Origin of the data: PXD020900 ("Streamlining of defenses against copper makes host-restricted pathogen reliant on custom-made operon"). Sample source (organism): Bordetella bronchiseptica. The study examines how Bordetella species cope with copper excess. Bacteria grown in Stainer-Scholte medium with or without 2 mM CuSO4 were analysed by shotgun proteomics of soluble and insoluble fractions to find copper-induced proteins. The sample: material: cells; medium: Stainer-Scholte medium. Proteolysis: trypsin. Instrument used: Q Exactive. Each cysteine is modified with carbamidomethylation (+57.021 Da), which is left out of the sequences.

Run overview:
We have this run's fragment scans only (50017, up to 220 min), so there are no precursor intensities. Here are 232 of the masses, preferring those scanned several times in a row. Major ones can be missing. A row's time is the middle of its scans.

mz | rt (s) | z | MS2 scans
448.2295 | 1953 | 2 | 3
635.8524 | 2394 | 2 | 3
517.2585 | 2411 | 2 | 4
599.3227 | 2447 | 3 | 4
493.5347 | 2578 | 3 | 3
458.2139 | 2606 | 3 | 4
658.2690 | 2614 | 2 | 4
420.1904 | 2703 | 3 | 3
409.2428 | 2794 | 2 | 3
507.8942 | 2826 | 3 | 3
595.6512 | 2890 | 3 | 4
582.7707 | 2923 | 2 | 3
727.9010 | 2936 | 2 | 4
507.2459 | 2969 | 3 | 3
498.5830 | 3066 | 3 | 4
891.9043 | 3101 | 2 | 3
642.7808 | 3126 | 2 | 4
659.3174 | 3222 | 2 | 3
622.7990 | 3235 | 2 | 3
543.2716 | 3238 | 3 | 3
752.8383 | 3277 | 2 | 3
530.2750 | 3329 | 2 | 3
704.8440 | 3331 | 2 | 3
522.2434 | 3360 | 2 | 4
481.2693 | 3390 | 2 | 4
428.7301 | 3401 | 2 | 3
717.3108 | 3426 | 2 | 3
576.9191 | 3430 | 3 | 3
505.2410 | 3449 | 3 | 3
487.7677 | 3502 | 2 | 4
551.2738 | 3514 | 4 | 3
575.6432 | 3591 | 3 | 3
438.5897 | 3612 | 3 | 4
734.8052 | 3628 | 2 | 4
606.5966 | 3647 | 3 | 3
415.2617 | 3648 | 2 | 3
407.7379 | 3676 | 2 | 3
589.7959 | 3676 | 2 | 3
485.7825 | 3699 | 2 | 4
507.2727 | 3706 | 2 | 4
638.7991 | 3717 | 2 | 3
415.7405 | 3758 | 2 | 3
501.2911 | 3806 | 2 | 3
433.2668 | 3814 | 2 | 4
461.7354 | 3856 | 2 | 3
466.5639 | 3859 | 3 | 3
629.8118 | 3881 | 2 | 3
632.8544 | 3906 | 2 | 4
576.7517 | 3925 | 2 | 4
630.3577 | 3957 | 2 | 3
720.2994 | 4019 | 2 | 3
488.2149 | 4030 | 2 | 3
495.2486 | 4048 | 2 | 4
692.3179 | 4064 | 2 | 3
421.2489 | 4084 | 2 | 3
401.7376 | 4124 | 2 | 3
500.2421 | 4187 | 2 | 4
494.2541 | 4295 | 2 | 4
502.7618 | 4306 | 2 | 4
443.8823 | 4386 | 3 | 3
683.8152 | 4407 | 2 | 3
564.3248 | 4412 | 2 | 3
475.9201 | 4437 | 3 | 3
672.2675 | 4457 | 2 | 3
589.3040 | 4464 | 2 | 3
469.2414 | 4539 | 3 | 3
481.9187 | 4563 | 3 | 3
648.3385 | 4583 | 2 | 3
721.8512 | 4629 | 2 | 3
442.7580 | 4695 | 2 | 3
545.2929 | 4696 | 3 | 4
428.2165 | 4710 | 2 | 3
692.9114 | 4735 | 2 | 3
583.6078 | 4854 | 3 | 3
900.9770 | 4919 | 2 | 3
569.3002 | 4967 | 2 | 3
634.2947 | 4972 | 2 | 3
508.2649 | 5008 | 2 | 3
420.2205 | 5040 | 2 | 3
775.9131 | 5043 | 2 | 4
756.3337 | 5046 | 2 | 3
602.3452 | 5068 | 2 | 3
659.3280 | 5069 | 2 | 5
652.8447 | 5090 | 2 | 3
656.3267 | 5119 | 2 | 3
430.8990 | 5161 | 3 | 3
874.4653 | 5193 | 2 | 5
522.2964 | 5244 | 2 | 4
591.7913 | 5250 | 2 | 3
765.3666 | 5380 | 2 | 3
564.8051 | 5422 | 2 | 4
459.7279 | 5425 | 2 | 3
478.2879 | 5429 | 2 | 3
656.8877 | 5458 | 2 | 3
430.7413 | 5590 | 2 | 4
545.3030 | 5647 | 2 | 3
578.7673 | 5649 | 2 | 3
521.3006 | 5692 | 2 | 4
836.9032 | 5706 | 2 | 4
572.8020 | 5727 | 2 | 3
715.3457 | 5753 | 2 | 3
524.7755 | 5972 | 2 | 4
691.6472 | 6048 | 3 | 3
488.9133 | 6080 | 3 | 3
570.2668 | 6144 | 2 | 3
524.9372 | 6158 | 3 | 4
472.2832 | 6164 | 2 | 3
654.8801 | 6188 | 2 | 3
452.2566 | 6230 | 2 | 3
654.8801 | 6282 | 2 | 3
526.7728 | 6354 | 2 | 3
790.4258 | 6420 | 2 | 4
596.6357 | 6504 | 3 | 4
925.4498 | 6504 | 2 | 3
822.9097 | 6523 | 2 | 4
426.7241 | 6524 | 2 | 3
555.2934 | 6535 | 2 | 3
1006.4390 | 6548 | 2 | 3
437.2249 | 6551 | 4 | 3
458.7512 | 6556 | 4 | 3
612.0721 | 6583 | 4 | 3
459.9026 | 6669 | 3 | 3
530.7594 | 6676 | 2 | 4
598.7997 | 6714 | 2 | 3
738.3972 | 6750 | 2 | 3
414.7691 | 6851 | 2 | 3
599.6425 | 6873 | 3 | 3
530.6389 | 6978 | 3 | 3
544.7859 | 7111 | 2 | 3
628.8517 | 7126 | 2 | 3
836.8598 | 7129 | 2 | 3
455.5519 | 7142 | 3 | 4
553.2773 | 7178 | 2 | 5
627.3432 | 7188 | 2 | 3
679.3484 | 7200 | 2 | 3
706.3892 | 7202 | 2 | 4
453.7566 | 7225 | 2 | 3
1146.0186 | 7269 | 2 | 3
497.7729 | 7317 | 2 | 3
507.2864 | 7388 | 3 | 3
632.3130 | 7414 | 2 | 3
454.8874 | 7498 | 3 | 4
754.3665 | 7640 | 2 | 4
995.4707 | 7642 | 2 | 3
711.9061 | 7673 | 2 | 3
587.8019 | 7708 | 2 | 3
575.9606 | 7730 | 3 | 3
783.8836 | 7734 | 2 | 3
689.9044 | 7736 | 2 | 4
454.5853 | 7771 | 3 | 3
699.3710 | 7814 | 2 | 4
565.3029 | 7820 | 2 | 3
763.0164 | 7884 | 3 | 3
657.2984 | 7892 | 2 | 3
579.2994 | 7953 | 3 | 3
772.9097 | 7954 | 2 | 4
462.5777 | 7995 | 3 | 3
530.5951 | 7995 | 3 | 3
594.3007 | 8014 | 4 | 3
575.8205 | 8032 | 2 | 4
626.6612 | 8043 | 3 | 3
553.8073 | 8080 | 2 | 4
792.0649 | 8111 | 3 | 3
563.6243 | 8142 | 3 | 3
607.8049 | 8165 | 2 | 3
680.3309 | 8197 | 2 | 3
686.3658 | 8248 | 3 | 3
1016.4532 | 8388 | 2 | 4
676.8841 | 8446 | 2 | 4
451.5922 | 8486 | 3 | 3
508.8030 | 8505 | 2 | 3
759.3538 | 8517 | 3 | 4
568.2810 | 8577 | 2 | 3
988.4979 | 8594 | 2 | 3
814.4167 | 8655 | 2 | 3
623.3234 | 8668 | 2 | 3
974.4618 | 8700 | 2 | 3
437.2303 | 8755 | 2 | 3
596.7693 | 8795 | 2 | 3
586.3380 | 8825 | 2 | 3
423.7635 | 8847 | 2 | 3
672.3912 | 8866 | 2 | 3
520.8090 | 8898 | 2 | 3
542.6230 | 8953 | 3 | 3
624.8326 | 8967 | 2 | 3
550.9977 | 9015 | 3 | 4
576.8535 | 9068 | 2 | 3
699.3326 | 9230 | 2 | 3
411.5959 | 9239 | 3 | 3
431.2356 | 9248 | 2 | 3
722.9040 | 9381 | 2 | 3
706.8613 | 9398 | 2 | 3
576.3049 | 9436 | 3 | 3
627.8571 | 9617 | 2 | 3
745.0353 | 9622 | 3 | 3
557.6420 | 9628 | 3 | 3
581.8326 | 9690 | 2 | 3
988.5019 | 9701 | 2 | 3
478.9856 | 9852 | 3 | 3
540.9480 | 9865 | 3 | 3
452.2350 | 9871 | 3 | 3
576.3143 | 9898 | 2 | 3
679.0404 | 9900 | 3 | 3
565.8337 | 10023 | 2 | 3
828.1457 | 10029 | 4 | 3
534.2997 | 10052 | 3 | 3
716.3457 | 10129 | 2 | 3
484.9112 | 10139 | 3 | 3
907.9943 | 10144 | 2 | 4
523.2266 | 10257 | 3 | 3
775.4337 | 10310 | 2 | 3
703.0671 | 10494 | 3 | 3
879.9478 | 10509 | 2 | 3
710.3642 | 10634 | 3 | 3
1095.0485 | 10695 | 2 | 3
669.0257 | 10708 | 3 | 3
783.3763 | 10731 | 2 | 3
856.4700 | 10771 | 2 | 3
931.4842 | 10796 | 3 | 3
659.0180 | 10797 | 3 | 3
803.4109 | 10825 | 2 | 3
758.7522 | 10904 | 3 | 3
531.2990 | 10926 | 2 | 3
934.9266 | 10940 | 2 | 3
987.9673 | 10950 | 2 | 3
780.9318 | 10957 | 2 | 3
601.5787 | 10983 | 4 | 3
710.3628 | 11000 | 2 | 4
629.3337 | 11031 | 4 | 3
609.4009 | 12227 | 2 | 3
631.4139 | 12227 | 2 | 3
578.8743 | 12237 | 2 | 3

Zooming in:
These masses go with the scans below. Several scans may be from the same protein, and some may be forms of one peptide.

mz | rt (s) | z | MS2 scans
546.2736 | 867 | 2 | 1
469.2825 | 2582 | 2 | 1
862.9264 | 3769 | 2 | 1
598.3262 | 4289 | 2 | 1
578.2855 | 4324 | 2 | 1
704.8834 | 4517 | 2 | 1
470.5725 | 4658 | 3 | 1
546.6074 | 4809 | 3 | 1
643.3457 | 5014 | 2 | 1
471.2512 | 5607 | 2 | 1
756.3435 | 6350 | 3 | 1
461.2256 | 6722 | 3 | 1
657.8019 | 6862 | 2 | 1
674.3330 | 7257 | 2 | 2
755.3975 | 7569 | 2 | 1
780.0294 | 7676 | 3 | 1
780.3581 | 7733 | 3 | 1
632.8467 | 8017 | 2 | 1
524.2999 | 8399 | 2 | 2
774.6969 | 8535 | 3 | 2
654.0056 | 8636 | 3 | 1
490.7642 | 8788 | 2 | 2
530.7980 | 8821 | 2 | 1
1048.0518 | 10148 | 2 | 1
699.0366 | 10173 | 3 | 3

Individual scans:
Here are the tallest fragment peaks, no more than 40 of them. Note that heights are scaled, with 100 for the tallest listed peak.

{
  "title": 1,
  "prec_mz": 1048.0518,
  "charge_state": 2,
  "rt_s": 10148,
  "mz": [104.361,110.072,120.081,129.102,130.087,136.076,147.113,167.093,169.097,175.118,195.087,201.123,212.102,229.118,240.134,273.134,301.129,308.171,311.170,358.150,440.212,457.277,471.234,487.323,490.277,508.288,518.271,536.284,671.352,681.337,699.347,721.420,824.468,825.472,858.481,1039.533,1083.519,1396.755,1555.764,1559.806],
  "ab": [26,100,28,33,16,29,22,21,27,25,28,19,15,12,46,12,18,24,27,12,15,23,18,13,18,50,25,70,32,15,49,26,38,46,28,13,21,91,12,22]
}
Match: EVLGHYPNVEVHSFGGLLK
Match probability: 0.90
Close rivals: none found
From: Phosphopantetheine adenylyltransferase (coaD, Q7WNU4)
Peaks accounted for:
mz,ion
110.072,H immonium
120.081,F immonium
129.102,y_1-H2O
130.087,y_1-NH3
136.076,Y immonium
147.113,y_1
167.093,int GH-CO
195.087,int GH
201.123,a_2
212.102,int PN
229.118,b_2
273.134,int HY-CO
301.129,int HY
308.171,int LGH
311.170,int PNV
358.150,int GHY
440.212,int PNVE
471.234,int LGHY
487.323,y_5
508.288,a_5
518.271,b_5-H2O
536.284,b_5
671.352,a_6
681.337,b_6-H2O
699.347,b_6
721.420,y_7
858.481,y_8
1039.533,parent-NH3^2
1396.755,y_13
1559.806,y_14

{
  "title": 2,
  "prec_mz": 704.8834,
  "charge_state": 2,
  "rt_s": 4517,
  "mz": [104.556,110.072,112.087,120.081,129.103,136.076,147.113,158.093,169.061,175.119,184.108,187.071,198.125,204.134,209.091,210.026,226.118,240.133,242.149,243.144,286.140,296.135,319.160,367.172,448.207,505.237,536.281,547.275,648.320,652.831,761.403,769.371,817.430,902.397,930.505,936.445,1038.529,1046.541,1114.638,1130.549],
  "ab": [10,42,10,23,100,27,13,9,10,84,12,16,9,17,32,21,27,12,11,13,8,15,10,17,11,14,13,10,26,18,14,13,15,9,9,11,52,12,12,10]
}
Match: NKKPFFTIEER
Match probability: 0.90
Close rivals: none found
From: Phosphopantetheine adenylyltransferase (coaD, Q7WNU4)
Peaks accounted for:
mz,ion
112.087,R-NH3 immonium
120.081,F immonium
158.093,y_1-NH3
175.119,y_1
226.118,b_2-NH3
243.144,b_2
1038.529,y_8

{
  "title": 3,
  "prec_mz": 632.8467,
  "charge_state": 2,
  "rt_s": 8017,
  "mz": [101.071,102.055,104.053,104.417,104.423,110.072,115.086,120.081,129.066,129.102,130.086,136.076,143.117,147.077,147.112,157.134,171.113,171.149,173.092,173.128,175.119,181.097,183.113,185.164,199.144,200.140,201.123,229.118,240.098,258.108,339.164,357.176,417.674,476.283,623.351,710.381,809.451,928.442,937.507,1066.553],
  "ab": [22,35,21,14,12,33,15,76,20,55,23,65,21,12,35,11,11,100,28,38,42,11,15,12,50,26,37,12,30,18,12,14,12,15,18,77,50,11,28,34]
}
Match: VVEQVSFTSIR
Match probability: 0.99
Close rivals: none found
From: Sigma E factor negative regulatory protein ResB (L490_3526, A0ABR4RJD7)
Peaks accounted for:
mz,ion
101.071,Q immonium
102.055,E immonium
120.081,F immonium
171.149,a_2
173.128,int SI-CO
175.119,y_1
183.113,int SI-H2O
199.144,b_2
201.123,int SI
229.118,int VE
240.098,int EQ-H2O
258.108,int EQ
339.164,int VEQ-H2O
357.176,int VEQ
476.283,y_4
623.351,y_5
710.381,y_6
809.451,y_7
937.507,y_8
1066.553,y_9

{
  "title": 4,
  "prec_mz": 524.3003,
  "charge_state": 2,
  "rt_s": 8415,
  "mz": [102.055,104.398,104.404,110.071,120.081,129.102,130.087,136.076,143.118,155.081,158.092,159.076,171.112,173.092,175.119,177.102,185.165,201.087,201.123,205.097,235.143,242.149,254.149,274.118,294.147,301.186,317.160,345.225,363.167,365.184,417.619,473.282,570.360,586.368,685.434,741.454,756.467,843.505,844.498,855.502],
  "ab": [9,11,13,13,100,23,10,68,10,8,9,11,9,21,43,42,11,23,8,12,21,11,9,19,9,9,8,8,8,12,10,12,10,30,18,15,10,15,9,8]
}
Match: GFSAVLQVAR
Match probability: 0.99
Close rivals: none found
From: Sigma E factor negative regulatory protein ResB (L490_3526, A0ABR4RJD7)
Peaks accounted for:
mz,ion
120.081,F immonium
143.118,int AV-CO
158.092,y_1-NH3
159.076,int SA
171.112,int AV
175.119,y_1
177.102,a_2
205.097,b_2
242.149,int LQ
274.118,b_3-H2O
345.225,y_3
363.167,b_4
473.282,y_4
586.368,y_5
685.434,y_6
756.467,y_7
843.505,y_8

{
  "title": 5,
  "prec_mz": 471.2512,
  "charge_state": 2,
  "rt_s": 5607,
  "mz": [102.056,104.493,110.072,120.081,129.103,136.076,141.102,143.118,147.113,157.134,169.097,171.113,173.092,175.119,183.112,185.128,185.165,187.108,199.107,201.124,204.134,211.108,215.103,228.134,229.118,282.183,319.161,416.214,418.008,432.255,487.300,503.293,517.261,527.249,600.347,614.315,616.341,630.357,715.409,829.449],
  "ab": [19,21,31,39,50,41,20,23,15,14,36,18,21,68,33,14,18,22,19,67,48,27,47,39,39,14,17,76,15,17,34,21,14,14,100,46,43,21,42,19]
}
Match: VDIPTPDGK
Match probability: 0.99
Close rivals: none found
From: Hydrolase (BB1332, A0A0H3LJD0)
Peaks accounted for:
mz,ion
129.103,y_1-H2O
147.113,y_1
187.108,a_2
204.134,y_2
215.103,b_2
319.161,y_3
416.214,y_4
517.261,y_5
614.315,y_6

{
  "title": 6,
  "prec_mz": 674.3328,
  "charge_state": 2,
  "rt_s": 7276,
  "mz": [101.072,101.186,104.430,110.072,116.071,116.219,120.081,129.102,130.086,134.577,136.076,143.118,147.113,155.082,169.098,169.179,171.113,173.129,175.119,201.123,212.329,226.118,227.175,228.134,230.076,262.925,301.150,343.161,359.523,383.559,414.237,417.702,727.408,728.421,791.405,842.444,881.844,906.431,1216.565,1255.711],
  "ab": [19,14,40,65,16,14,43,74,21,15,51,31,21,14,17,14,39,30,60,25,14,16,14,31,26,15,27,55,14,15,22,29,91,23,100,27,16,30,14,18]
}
Match: LGGDVDPAM(ox)LTSR
Match probability: 0.99
Close rivals: none found
From: Sigma E factor negative regulatory protein ResB (L490_3526, A0ABR4RJD7)
Peaks accounted for:
mz,ion
143.118,a_2
171.113,b_2
175.119,y_1
228.134,b_3
230.076,int GGD
343.161,b_4
727.408,y_7-CH4SO
791.405,y_7
906.431,y_8
1216.565,y_12-H2O

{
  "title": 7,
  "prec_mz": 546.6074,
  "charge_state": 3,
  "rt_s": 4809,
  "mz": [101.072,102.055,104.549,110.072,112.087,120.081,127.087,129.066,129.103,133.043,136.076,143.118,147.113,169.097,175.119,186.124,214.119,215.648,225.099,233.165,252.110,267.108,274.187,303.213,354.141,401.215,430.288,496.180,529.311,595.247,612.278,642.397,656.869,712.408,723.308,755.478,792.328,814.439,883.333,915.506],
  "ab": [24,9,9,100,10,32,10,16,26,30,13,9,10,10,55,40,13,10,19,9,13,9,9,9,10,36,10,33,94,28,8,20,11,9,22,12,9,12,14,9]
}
Match: HNEDVQCLIPERK
Match probability: 0.99
Close rivals: none found
From: Sigma E factor negative regulatory protein ResB (L490_3526, A0ABR4RJD7)
Peaks accounted for:
mz,ion
101.072,Q immonium
102.055,E immonium
110.072,H immonium
112.087,R-NH3 immonium
129.103,y_1-H2O
133.043,C(cam) immonium
147.113,y_1
252.110,b_2
303.213,y_2
496.180,b_4
529.311,y_4
595.247,b_5
642.397,y_5
723.308,b_6
755.478,y_6
883.333,b_7
915.506,y_7

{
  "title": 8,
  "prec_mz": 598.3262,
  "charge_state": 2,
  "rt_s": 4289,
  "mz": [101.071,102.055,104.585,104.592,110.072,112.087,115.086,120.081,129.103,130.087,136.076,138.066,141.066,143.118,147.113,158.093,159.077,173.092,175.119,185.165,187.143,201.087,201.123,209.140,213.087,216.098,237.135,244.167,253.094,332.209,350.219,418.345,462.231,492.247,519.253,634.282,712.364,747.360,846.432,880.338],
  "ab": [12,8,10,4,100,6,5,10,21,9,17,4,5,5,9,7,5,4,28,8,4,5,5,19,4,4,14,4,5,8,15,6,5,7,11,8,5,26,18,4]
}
Match: LVHVLDGTGER
Match probability: 0.99
Close rivals: none found
From: Sigma E factor negative regulatory protein ResB (L490_3526, A0ABR4RJD7)
Peaks accounted for:
mz,ion
102.055,E immonium
110.072,H immonium
112.087,R-NH3 immonium
141.066,int GT-H2O
158.093,y_1-NH3
159.077,int GT
175.119,y_1
185.165,a_2
209.140,int VH-CO
216.098,int GTG
237.135,int VH
332.209,b_3-H2O
350.219,b_3
462.231,y_4
492.247,y_9^2
519.253,y_5
634.282,y_6
747.360,y_7
846.432,y_8

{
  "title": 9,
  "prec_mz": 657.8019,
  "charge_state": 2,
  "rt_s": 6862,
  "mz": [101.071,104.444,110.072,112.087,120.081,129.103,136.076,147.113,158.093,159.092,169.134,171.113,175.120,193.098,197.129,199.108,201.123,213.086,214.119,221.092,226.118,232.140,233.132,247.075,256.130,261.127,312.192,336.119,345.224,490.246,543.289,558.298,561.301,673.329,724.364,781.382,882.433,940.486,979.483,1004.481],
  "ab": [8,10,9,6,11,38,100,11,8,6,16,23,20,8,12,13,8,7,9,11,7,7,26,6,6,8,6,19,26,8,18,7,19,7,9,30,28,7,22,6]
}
Match: YGDPTGYTDIGR
Match probability: 0.99
Close rivals: none found
From: Hydrolase (BB1332, A0A0H3LJD0)
Peaks accounted for:
mz,ion
112.087,R-NH3 immonium
136.076,Y immonium
158.093,y_1-NH3
171.113,int IG
175.120,y_1
193.098,a_2
213.086,int DP
221.092,b_2
232.140,y_2
256.130,int PTG
336.119,b_3
345.224,y_3
490.246,y_9^2
543.289,y_5-H2O
561.301,y_5
724.364,y_6
781.382,y_7
882.433,y_8
979.483,y_9
Probable second peptide in the scan: TPLAM(ox)LDAPASGR, charge 2, m/z 658.34; its peaks: b_2 199.108, b_3 312.192, y_6 558.298, y_7 673.329, y_10 1004.481

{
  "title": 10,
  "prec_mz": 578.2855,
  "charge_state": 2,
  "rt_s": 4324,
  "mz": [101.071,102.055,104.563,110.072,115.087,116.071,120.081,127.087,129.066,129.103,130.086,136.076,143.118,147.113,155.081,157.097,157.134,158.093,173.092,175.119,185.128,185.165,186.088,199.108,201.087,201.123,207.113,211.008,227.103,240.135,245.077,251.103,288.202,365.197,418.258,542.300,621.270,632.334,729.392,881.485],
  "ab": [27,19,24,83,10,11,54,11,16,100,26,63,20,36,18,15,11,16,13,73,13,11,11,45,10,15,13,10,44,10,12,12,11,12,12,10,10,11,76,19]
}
Match: EAPEPGSLAER
Match probability: 0.75
Close rivals: none found
From: PBP family protein (L490_1932, A0ABR4RC85), if the peptide is right
Peaks accounted for:
mz,ion
102.055,a_1
158.093,y_1-NH3
173.092,a_2
175.119,y_1
201.087,b_2
365.197,y_7^2
632.334,y_6
729.392,y_7

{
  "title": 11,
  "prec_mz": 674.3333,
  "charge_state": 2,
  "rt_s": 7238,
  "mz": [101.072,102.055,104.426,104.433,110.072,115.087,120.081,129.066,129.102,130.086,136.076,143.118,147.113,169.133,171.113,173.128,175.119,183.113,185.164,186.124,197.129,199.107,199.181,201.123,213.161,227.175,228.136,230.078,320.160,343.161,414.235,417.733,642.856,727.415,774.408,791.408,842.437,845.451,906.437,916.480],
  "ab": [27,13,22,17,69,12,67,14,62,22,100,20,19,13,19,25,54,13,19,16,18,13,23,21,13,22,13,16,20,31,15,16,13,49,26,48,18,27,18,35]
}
The same precursor as scan 6. The peaks in common include that scan's b_2, b_3, b_4, y_1, y_7 and y_8.
Match: LGGDVDPAM(ox)LTSR
Match probability: 0.99
Close rivals: none found
From: Sigma E factor negative regulatory protein ResB (L490_3526, A0ABR4RJD7)
Peaks accounted for:
mz,ion
143.118,a_2
171.113,b_2
175.119,y_1
228.136,b_3
343.161,b_4
727.415,y_7-CH4SO
791.408,y_7
842.437,y_8-CH4SO
906.437,y_8

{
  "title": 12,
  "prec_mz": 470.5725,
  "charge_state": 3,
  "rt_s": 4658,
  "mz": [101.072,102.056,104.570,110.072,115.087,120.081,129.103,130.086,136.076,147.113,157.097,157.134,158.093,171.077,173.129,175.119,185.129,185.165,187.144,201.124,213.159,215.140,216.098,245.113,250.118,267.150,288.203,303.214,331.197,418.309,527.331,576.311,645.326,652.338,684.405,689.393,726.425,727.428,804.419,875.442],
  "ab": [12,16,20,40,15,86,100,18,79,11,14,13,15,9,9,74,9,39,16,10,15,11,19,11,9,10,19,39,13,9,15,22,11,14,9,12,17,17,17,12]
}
Match: GVTNYADLSADKR
Match probability: 0.99
Close rivals: none found
From: Phosphate transporter (pitA, A0A0H3LKR1)
Peaks accounted for:
mz,ion
129.103,a_2
136.076,Y immonium
157.097,b_2
158.093,y_1-NH3
173.129,int VT-CO
175.119,y_1
201.124,int VT
216.098,int TN
303.214,y_2
576.311,y_5
689.393,y_6
804.419,y_7

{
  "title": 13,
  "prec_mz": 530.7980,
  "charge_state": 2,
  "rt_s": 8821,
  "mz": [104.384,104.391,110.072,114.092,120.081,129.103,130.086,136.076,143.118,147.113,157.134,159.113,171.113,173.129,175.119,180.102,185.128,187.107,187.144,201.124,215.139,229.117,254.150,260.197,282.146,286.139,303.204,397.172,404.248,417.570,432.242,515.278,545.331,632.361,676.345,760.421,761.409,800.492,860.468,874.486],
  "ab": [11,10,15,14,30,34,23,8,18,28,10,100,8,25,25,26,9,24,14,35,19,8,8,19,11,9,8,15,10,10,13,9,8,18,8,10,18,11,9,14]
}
Match: SVLESIGDLK
Match probability: 0.99
Close rivals: none found
From: Hydrolase (BB1332, A0A0H3LJD0)
Peaks accounted for:
mz,ion
129.103,y_1-H2O
130.086,y_1-NH3
147.113,y_1
159.113,a_2
187.107,b_2
260.197,y_2
286.139,int IGD
432.242,y_4
545.331,y_5
632.361,y_6
761.409,y_7
874.486,y_8

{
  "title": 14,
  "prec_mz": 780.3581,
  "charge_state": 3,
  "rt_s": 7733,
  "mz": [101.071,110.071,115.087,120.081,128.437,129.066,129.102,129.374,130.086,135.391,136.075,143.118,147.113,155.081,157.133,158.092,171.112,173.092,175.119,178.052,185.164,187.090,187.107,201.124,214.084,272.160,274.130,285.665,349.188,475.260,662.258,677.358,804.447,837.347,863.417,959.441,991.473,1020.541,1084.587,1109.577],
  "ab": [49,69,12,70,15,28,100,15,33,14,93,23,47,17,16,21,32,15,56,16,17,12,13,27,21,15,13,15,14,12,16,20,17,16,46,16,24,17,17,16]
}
Match: KQ(deam)DYAGVFM(ox)YQQGESIQSSR
Match probability: 0.30
Close rivals: KQDYAGVFM(ox)YQ(deam)QGESIQSSR (0.30); KQDYAGVFM(ox)YQQGESIQSSR at M+1 (0.05)
From: Sigma E factor negative regulatory protein ResB (L490_3526, A0ABR4RJD7), if the peptide is right
Fragments explained for the leading candidate:
mz,ion
101.071,Q immonium
120.081,F immonium
136.075,Y immonium
158.092,y_1-NH3
175.119,y_1
187.090,b_3^2
349.188,y_3
677.358,y_6
863.417,y_8
991.473,y_9

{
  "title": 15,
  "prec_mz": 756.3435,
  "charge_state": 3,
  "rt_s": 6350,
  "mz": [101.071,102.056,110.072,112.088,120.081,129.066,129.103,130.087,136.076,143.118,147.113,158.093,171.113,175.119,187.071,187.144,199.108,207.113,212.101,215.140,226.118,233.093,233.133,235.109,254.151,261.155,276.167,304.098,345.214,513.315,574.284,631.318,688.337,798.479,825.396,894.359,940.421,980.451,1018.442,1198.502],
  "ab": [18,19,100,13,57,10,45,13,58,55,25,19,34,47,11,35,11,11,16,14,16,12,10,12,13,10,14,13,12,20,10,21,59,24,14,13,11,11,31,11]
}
Match: none found

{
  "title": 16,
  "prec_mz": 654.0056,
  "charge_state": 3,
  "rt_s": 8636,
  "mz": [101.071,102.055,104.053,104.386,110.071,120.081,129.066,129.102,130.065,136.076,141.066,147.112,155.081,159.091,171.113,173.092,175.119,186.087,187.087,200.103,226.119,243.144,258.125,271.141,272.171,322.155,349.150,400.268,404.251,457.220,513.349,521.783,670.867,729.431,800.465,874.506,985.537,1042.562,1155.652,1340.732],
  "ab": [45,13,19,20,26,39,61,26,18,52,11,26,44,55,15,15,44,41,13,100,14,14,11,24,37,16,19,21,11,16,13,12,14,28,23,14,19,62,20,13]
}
Match: AGAAWYGQLGGQASELKPR
Match probability: 0.99
Close rivals: none found
From: Hydrolase (BB1332, A0A0H3LJD0)
Peaks accounted for:
mz,ion
101.071,a_2
102.055,E immonium
129.066,b_2
136.076,Y immonium
159.091,W immonium
171.113,int LG
175.119,y_1
186.087,int GQ
200.103,b_3
243.144,a_4
258.125,int AW
271.141,b_4
272.171,y_2
349.150,int YGQ
400.268,y_3
457.220,b_5
513.349,y_4
521.783,y_10^2
670.867,y_13^2
729.431,y_6
800.465,y_7
985.537,y_9
1042.562,y_10
1155.652,y_11
1340.732,y_13

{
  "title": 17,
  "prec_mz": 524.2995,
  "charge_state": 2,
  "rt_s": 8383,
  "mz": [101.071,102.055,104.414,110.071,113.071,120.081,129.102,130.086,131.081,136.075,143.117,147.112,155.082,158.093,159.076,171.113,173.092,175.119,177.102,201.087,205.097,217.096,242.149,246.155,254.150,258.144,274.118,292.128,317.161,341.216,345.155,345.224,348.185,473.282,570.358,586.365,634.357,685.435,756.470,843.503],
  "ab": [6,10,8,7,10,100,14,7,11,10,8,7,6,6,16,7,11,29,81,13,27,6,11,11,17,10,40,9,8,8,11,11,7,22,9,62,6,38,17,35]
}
The same precursor as scan 4. Shared peaks include scan 4's b_2, y_1, y_3, y_4, y_5, y_6, y_7 and y_8.
Match: GFSAVLQVAR
Match probability: 0.99
Close rivals: none found
From: Sigma E factor negative regulatory protein ResB (L490_3526, A0ABR4RJD7)
Peaks accounted for:
mz,ion
101.071,Q immonium
120.081,F immonium
131.081,int SA-CO
143.117,int AV-CO
158.093,y_1-NH3
159.076,int SA
171.113,int AV
175.119,y_1
177.102,a_2
205.097,b_2
242.149,int LQ
246.155,y_2
258.144,int SAV
274.118,b_3-H2O
292.128,b_3
341.216,int VLQ
345.155,b_4-H2O
345.224,y_3
473.282,y_4
586.365,y_5
685.435,y_6
756.470,y_7
843.503,y_8

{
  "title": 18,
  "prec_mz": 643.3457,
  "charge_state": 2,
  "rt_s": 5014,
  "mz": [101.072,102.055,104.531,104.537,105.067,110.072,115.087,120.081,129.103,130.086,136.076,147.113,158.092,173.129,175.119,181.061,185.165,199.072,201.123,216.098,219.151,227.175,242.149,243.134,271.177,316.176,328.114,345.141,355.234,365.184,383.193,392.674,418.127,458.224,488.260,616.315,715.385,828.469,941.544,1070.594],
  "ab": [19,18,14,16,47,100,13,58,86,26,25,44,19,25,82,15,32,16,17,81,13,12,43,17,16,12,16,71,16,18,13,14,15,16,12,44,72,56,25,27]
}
Match: SQELLVQANQR
Match probability: 0.99
Close rivals: none found
From: Outer membrane efflux protein OprM (oprM_1, A0ABR4RFI1)
Peaks accounted for:
mz,ion
101.072,Q immonium
102.055,E immonium
158.092,y_1-NH3
175.119,y_1
199.072,b_2-NH3
216.098,b_2
227.175,int LL
243.134,int EL
328.114,b_3-NH3
345.141,b_3
458.224,b_4
488.260,y_4
616.315,y_5
715.385,y_6
828.469,y_7
941.544,y_8
1070.594,y_9

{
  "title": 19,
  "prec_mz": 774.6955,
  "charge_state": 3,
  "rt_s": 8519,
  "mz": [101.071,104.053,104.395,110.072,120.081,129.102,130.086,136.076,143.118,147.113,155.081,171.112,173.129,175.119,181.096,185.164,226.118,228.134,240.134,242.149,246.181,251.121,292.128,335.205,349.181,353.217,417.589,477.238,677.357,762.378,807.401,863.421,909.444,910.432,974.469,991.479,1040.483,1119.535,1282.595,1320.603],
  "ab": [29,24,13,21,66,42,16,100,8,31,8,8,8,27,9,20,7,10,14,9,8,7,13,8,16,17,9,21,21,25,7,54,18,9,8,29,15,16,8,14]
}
Match: KQDYAGVFMYQQGESIQSSR
Match probability: 0.99
Close rivals: none found
From: Sigma E factor negative regulatory protein ResB (L490_3526, A0ABR4RJD7)
Peaks accounted for:
mz,ion
101.071,Q immonium
104.053,M immonium
120.081,b_2-H2O^2
136.076,Y immonium
175.119,y_1
228.134,int AGV
240.134,b_2-NH3
242.149,int IQ
292.128,int YQ
349.181,y_3
477.238,y_4
677.357,y_6
762.378,b_7
863.421,y_8
909.444,b_8
991.479,y_9
1040.483,b_9
1119.535,y_10
1282.595,y_11

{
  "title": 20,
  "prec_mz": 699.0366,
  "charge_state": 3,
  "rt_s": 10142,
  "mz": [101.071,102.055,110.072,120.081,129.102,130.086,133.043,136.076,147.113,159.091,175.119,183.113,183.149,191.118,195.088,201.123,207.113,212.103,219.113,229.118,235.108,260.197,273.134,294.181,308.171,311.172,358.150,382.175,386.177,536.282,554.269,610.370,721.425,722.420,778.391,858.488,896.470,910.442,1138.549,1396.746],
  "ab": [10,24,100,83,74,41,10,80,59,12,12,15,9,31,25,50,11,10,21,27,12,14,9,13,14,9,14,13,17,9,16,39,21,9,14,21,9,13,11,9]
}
The same neutral mass as scan 1, in a different charge state and at about the same time. The peaks in common include scan 1's b_2, b_5, y_1, y_7, y_8 and y_13.
Match: EVLGHYPNVEVHSFGGLLK
Match probability: 0.99
Close rivals: none found
From: Phosphopantetheine adenylyltransferase (coaD, Q7WNU4)
Peaks accounted for:
mz,ion
102.055,a_1
110.072,H immonium
120.081,F immonium
129.102,y_1-H2O
130.086,y_1-NH3
136.076,Y immonium
147.113,y_1
195.088,int GH
201.123,a_2
207.113,int SF-CO
212.103,int PN
229.118,b_2
235.108,int SF
260.197,y_2
308.171,int LGH
311.172,int PNV
358.150,int GHY
536.282,b_5
721.425,y_7
778.391,b_7-H2O
858.488,y_8
910.442,b_8
1138.549,b_10
1396.746,y_13

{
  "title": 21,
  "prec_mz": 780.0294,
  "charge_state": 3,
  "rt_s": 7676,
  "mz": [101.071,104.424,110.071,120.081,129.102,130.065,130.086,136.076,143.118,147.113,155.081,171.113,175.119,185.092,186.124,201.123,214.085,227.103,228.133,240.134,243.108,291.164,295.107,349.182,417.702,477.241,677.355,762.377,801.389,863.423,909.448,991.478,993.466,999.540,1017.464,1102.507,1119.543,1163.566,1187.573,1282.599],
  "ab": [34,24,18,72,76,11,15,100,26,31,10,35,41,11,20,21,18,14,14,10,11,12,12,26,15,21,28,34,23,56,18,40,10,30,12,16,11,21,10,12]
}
Relative to scan 19, the neutral mass is about 16.00 Da heavier. Shared peaks include scan 19's y_1, y_3, y_4, y_6, y_8, y_9, y_10 and y_11.
Match: KQDYAGVFM(ox)YQQGESIQSSR
Match probability: 0.99
Close rivals: none found
From: Sigma E factor negative regulatory protein ResB (L490_3526, A0ABR4RJD7)
Peaks accounted for:
mz,ion
101.071,Q immonium
120.081,b_2-H2O^2
136.076,Y immonium
175.119,y_1
201.123,int SI
228.133,int AGV
240.134,b_2-NH3
349.182,y_3
477.241,y_4
677.355,y_6
762.377,b_7
863.423,y_8
909.448,b_8
991.478,y_9
1102.507,y_10-NH3
1119.543,y_10
1282.599,y_11

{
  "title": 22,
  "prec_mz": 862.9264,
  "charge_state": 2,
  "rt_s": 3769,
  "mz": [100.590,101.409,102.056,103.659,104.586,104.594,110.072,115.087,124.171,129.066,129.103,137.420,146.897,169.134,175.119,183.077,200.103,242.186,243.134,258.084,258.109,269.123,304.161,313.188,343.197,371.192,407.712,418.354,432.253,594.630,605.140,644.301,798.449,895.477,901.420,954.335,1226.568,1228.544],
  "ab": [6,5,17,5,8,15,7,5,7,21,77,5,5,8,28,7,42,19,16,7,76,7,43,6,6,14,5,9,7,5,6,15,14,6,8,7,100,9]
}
Match: AGELKPVEQEPQDER
Match probability: 0.99
Close rivals: none found
From: 2-keto-3-deoxygluconate permease (kdgT, A0A0H3LP68)
Peaks accounted for:
mz,ion
102.056,E immonium
129.066,b_2
175.119,y_1
242.186,int LK
243.134,int EL
258.109,b_3
304.161,y_2
343.197,a_4
371.192,b_4
644.301,y_5
1226.568,y_10

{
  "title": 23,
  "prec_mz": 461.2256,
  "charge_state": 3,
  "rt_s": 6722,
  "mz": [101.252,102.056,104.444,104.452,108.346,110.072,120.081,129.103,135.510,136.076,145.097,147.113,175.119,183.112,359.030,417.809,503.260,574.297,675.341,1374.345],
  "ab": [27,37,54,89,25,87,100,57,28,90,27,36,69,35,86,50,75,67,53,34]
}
Match: no confident match

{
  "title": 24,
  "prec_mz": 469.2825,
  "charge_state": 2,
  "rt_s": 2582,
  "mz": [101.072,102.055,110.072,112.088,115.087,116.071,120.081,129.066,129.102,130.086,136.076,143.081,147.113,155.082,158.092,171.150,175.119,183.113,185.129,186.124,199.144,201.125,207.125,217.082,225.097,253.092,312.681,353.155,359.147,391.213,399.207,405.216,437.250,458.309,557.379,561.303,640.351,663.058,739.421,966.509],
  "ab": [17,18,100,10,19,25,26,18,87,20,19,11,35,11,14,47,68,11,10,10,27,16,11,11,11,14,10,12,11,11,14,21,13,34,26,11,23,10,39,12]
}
Match: VVVGIAHSR
Match probability: 0.65
Close rivals: none found
From: Phosphopantetheine adenylyltransferase (coaD, Q7WNU4), if the peptide is right
Peaks accounted for:
mz,ion
110.072,H immonium
112.088,R-NH3 immonium
158.092,y_1-NH3
171.150,a_2
175.119,y_1
199.144,b_2
399.207,y_3
640.351,y_6
739.421,y_7

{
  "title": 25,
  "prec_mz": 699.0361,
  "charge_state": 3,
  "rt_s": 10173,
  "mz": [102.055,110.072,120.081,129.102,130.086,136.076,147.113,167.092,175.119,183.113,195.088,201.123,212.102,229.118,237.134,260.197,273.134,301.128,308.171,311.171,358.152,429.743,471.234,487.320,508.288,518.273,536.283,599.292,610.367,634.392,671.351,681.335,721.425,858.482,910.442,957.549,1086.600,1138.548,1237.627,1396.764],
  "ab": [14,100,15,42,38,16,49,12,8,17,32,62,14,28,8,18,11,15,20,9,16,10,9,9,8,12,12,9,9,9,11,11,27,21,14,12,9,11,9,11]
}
Same precursor as scan 20. Shared peaks include that scan's b_5, b_8, b_10, y_1, y_2, y_7, y_8 and y_13.
Match: EVLGHYPNVEVHSFGGLLK
Match probability: 0.99
Close rivals: none found
From: Phosphopantetheine adenylyltransferase (coaD, Q7WNU4)
Peaks accounted for:
mz,ion
102.055,a_1
110.072,H immonium
120.081,F immonium
129.102,y_1-H2O
130.086,y_1-NH3
136.076,Y immonium
147.113,y_1
167.092,int GH-CO
195.088,int GH
201.123,a_2
212.102,int PN
229.118,b_2
237.134,int VH
260.197,y_2
273.134,int HY-CO
301.128,int HY
308.171,int LGH
311.171,int PNV
358.152,int GHY
429.743,y_8^2
471.234,int LGHY
487.320,y_5
508.288,a_5
518.273,b_5-H2O
536.283,b_5
634.392,y_6
681.335,b_6-H2O
721.425,y_7
858.482,y_8
910.442,b_8
957.549,y_9
1086.600,y_10
1138.548,b_10
1237.627,b_11
1396.764,y_13

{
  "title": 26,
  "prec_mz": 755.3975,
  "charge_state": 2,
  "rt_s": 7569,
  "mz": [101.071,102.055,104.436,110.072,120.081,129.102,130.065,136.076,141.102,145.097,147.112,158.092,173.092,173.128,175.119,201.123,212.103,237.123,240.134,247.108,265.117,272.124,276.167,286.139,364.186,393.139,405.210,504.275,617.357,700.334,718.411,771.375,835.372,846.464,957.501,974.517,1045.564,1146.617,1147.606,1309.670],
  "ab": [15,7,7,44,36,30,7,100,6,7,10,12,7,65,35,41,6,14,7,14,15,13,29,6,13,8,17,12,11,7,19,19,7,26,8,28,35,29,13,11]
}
Match: SLYTAQQTLVETR
Match probability: 0.99
Close rivals: none found
From: Outer membrane efflux protein OprM (oprM_1, A0ABR4RFI1)
Peaks accounted for:
mz,ion
101.071,Q immonium
102.055,E immonium
136.076,Y immonium
145.097,int TA-CO
158.092,y_1-NH3
173.092,int TA
173.128,a_2
175.119,y_1
201.123,b_2
237.123,int YT-CO
247.108,int YT-H2O
265.117,int YT
276.167,y_2
364.186,b_3
405.210,y_3
504.275,y_4
617.357,y_5
718.411,y_6
846.464,y_7
957.501,y_8-NH3
974.517,y_8
1045.564,y_9
1146.617,y_10
1309.670,y_11

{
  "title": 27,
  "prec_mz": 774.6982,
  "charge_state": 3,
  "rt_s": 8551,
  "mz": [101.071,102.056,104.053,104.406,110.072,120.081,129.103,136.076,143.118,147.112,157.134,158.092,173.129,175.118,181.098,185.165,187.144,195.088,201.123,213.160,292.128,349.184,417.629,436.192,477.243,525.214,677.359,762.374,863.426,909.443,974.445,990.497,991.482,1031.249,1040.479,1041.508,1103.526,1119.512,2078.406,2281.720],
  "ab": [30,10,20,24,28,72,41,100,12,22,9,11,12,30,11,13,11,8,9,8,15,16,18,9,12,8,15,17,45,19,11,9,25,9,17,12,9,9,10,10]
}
Same precursor as scan 19. The peaks in common include scan 19's b_8, b_9, y_1, y_3, y_4, y_6, y_8 and y_9.
Match: KQDYAGVFMYQQGESIQSSR
Match probability: 0.90
Close rivals: none found
From: Sigma E factor negative regulatory protein ResB (L490_3526, A0ABR4RJD7)
Peaks accounted for:
mz,ion
101.071,Q immonium
102.056,E immonium
104.053,M immonium
120.081,b_2-H2O^2
136.076,Y immonium
158.092,y_1-NH3
173.129,int SI-CO
175.118,y_1
201.123,int SI
292.128,int YQ
349.184,y_3
477.243,y_4
677.359,y_6
762.374,b_7
863.426,y_8
909.443,b_8
974.445,y_9-NH3
991.482,y_9
1040.479,b_9

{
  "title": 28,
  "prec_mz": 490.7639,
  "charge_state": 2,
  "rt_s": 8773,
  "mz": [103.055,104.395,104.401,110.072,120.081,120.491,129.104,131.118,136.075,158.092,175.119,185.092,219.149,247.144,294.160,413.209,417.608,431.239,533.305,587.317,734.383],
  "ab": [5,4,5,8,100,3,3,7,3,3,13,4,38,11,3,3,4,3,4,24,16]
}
Match: FVFPSVER
Match probability: 0.90
Close rivals: none found
From: Phosphopantetheine adenylyltransferase (coaD, Q7WNU4)
Peaks accounted for:
mz,ion
120.081,F immonium
158.092,y_1-NH3
175.119,y_1
185.092,int PS
219.149,a_2
247.144,b_2
294.160,y_5^2
587.317,y_5
734.383,y_6

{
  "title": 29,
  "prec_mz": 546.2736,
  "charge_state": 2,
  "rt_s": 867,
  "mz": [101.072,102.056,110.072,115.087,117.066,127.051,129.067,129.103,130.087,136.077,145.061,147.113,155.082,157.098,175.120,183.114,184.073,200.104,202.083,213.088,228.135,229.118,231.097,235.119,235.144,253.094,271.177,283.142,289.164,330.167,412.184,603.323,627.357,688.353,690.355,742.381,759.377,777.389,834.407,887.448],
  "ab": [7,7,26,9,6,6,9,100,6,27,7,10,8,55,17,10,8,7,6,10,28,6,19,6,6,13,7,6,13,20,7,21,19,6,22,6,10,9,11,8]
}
Match: unknown

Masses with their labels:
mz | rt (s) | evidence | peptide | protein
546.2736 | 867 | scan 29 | unlabelled | -
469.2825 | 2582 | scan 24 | VVVGIAHSR (uncertain) | coaD, if the peptide is right
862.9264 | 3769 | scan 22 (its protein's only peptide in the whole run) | AGELKPVEQEPQDER | kdgT (rests on one peptide)
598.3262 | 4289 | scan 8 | LVHVLDGTGER | Sigma E factor negative regulatory protein ResB (A0ABR4RJD7)
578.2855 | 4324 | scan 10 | EAPEPGSLAER (uncertain) | PBP family protein (A0ABR4RC85), if the peptide is right
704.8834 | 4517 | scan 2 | NKKPFFTIEER | coaD
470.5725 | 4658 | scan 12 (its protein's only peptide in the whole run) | GVTNYADLSADKR | pitA (rests on one peptide)
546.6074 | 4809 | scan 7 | HNEDVQCLIPERK | Sigma E factor negative regulatory protein ResB (A0ABR4RJD7)
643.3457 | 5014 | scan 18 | SQELLVQANQR | Outer membrane efflux protein OprM (A0ABR4RFI1)
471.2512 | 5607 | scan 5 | VDIPTPDGK | Hydrolase (A0A0H3LJD0)
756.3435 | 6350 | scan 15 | unlabelled | -
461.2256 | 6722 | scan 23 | unlabelled | -
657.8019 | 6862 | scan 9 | YGDPTGYTDIGR | Hydrolase (A0A0H3LJD0)
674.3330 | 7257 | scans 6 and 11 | LGGDVDPAM(ox)LTSR | Sigma E factor negative regulatory protein ResB (A0ABR4RJD7)
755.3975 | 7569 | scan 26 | SLYTAQQTLVETR | Outer membrane efflux protein OprM (A0ABR4RFI1)
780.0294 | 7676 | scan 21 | KQDYAGVFM(ox)YQQGESIQSSR | Sigma E factor negative regulatory protein ResB (A0ABR4RJD7)
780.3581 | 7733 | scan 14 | KQ(deam)DYAGVFM(ox)YQQGESIQSSR (only a guess) | Sigma E factor negative regulatory protein ResB (A0ABR4RJD7), if the peptide is right
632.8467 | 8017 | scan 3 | VVEQVSFTSIR | Sigma E factor negative regulatory protein ResB (A0ABR4RJD7)
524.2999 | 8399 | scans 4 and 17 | GFSAVLQVAR | Sigma E factor negative regulatory protein ResB (A0ABR4RJD7)
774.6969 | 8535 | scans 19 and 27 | KQDYAGVFMYQQGESIQSSR | Sigma E factor negative regulatory protein ResB (A0ABR4RJD7)
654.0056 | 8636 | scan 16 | AGAAWYGQLGGQASELKPR | Hydrolase (A0A0H3LJD0)
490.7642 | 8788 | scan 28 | FVFPSVER | coaD
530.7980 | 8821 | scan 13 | SVLESIGDLK | Hydrolase (A0A0H3LJD0)
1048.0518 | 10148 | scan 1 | EVLGHYPNVEVHSFGGLLK | coaD
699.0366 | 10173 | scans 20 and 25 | EVLGHYPNVEVHSFGGLLK | coaD

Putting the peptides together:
- Scans 1, 2, 20, 25 and 28: 3 peptides of Phosphopantetheine adenylyltransferase (coaD, Q7WNU4). These scans cover residues 40-50, 56-74 and 144-151 of its 169 residues. Scan 24 may belong here too.
- Scans 3, 4, 6, 7, 8, 11, 17, 19, 21 and 27: 6 peptides of Sigma E factor negative regulatory protein ResB (L490_3526, A0ABR4RJD7). These scans cover residues 66-96, 112-124, 205-228 and 258-267 of its 352 residues. Scan 14 may belong here too.
- Scans 5, 9, 13 and 16: 4 peptides of Hydrolase (BB1332, A0A0H3LJD0). These scans cover residues 63-71, 124-135 and 194-222 of its 301 residues.
- Scans 18 and 26: 2 peptides of Outer membrane efflux protein OprM (oprM_1, A0ABR4RFI1). These scans cover residues 407-417 and 442-454 of its 483 residues.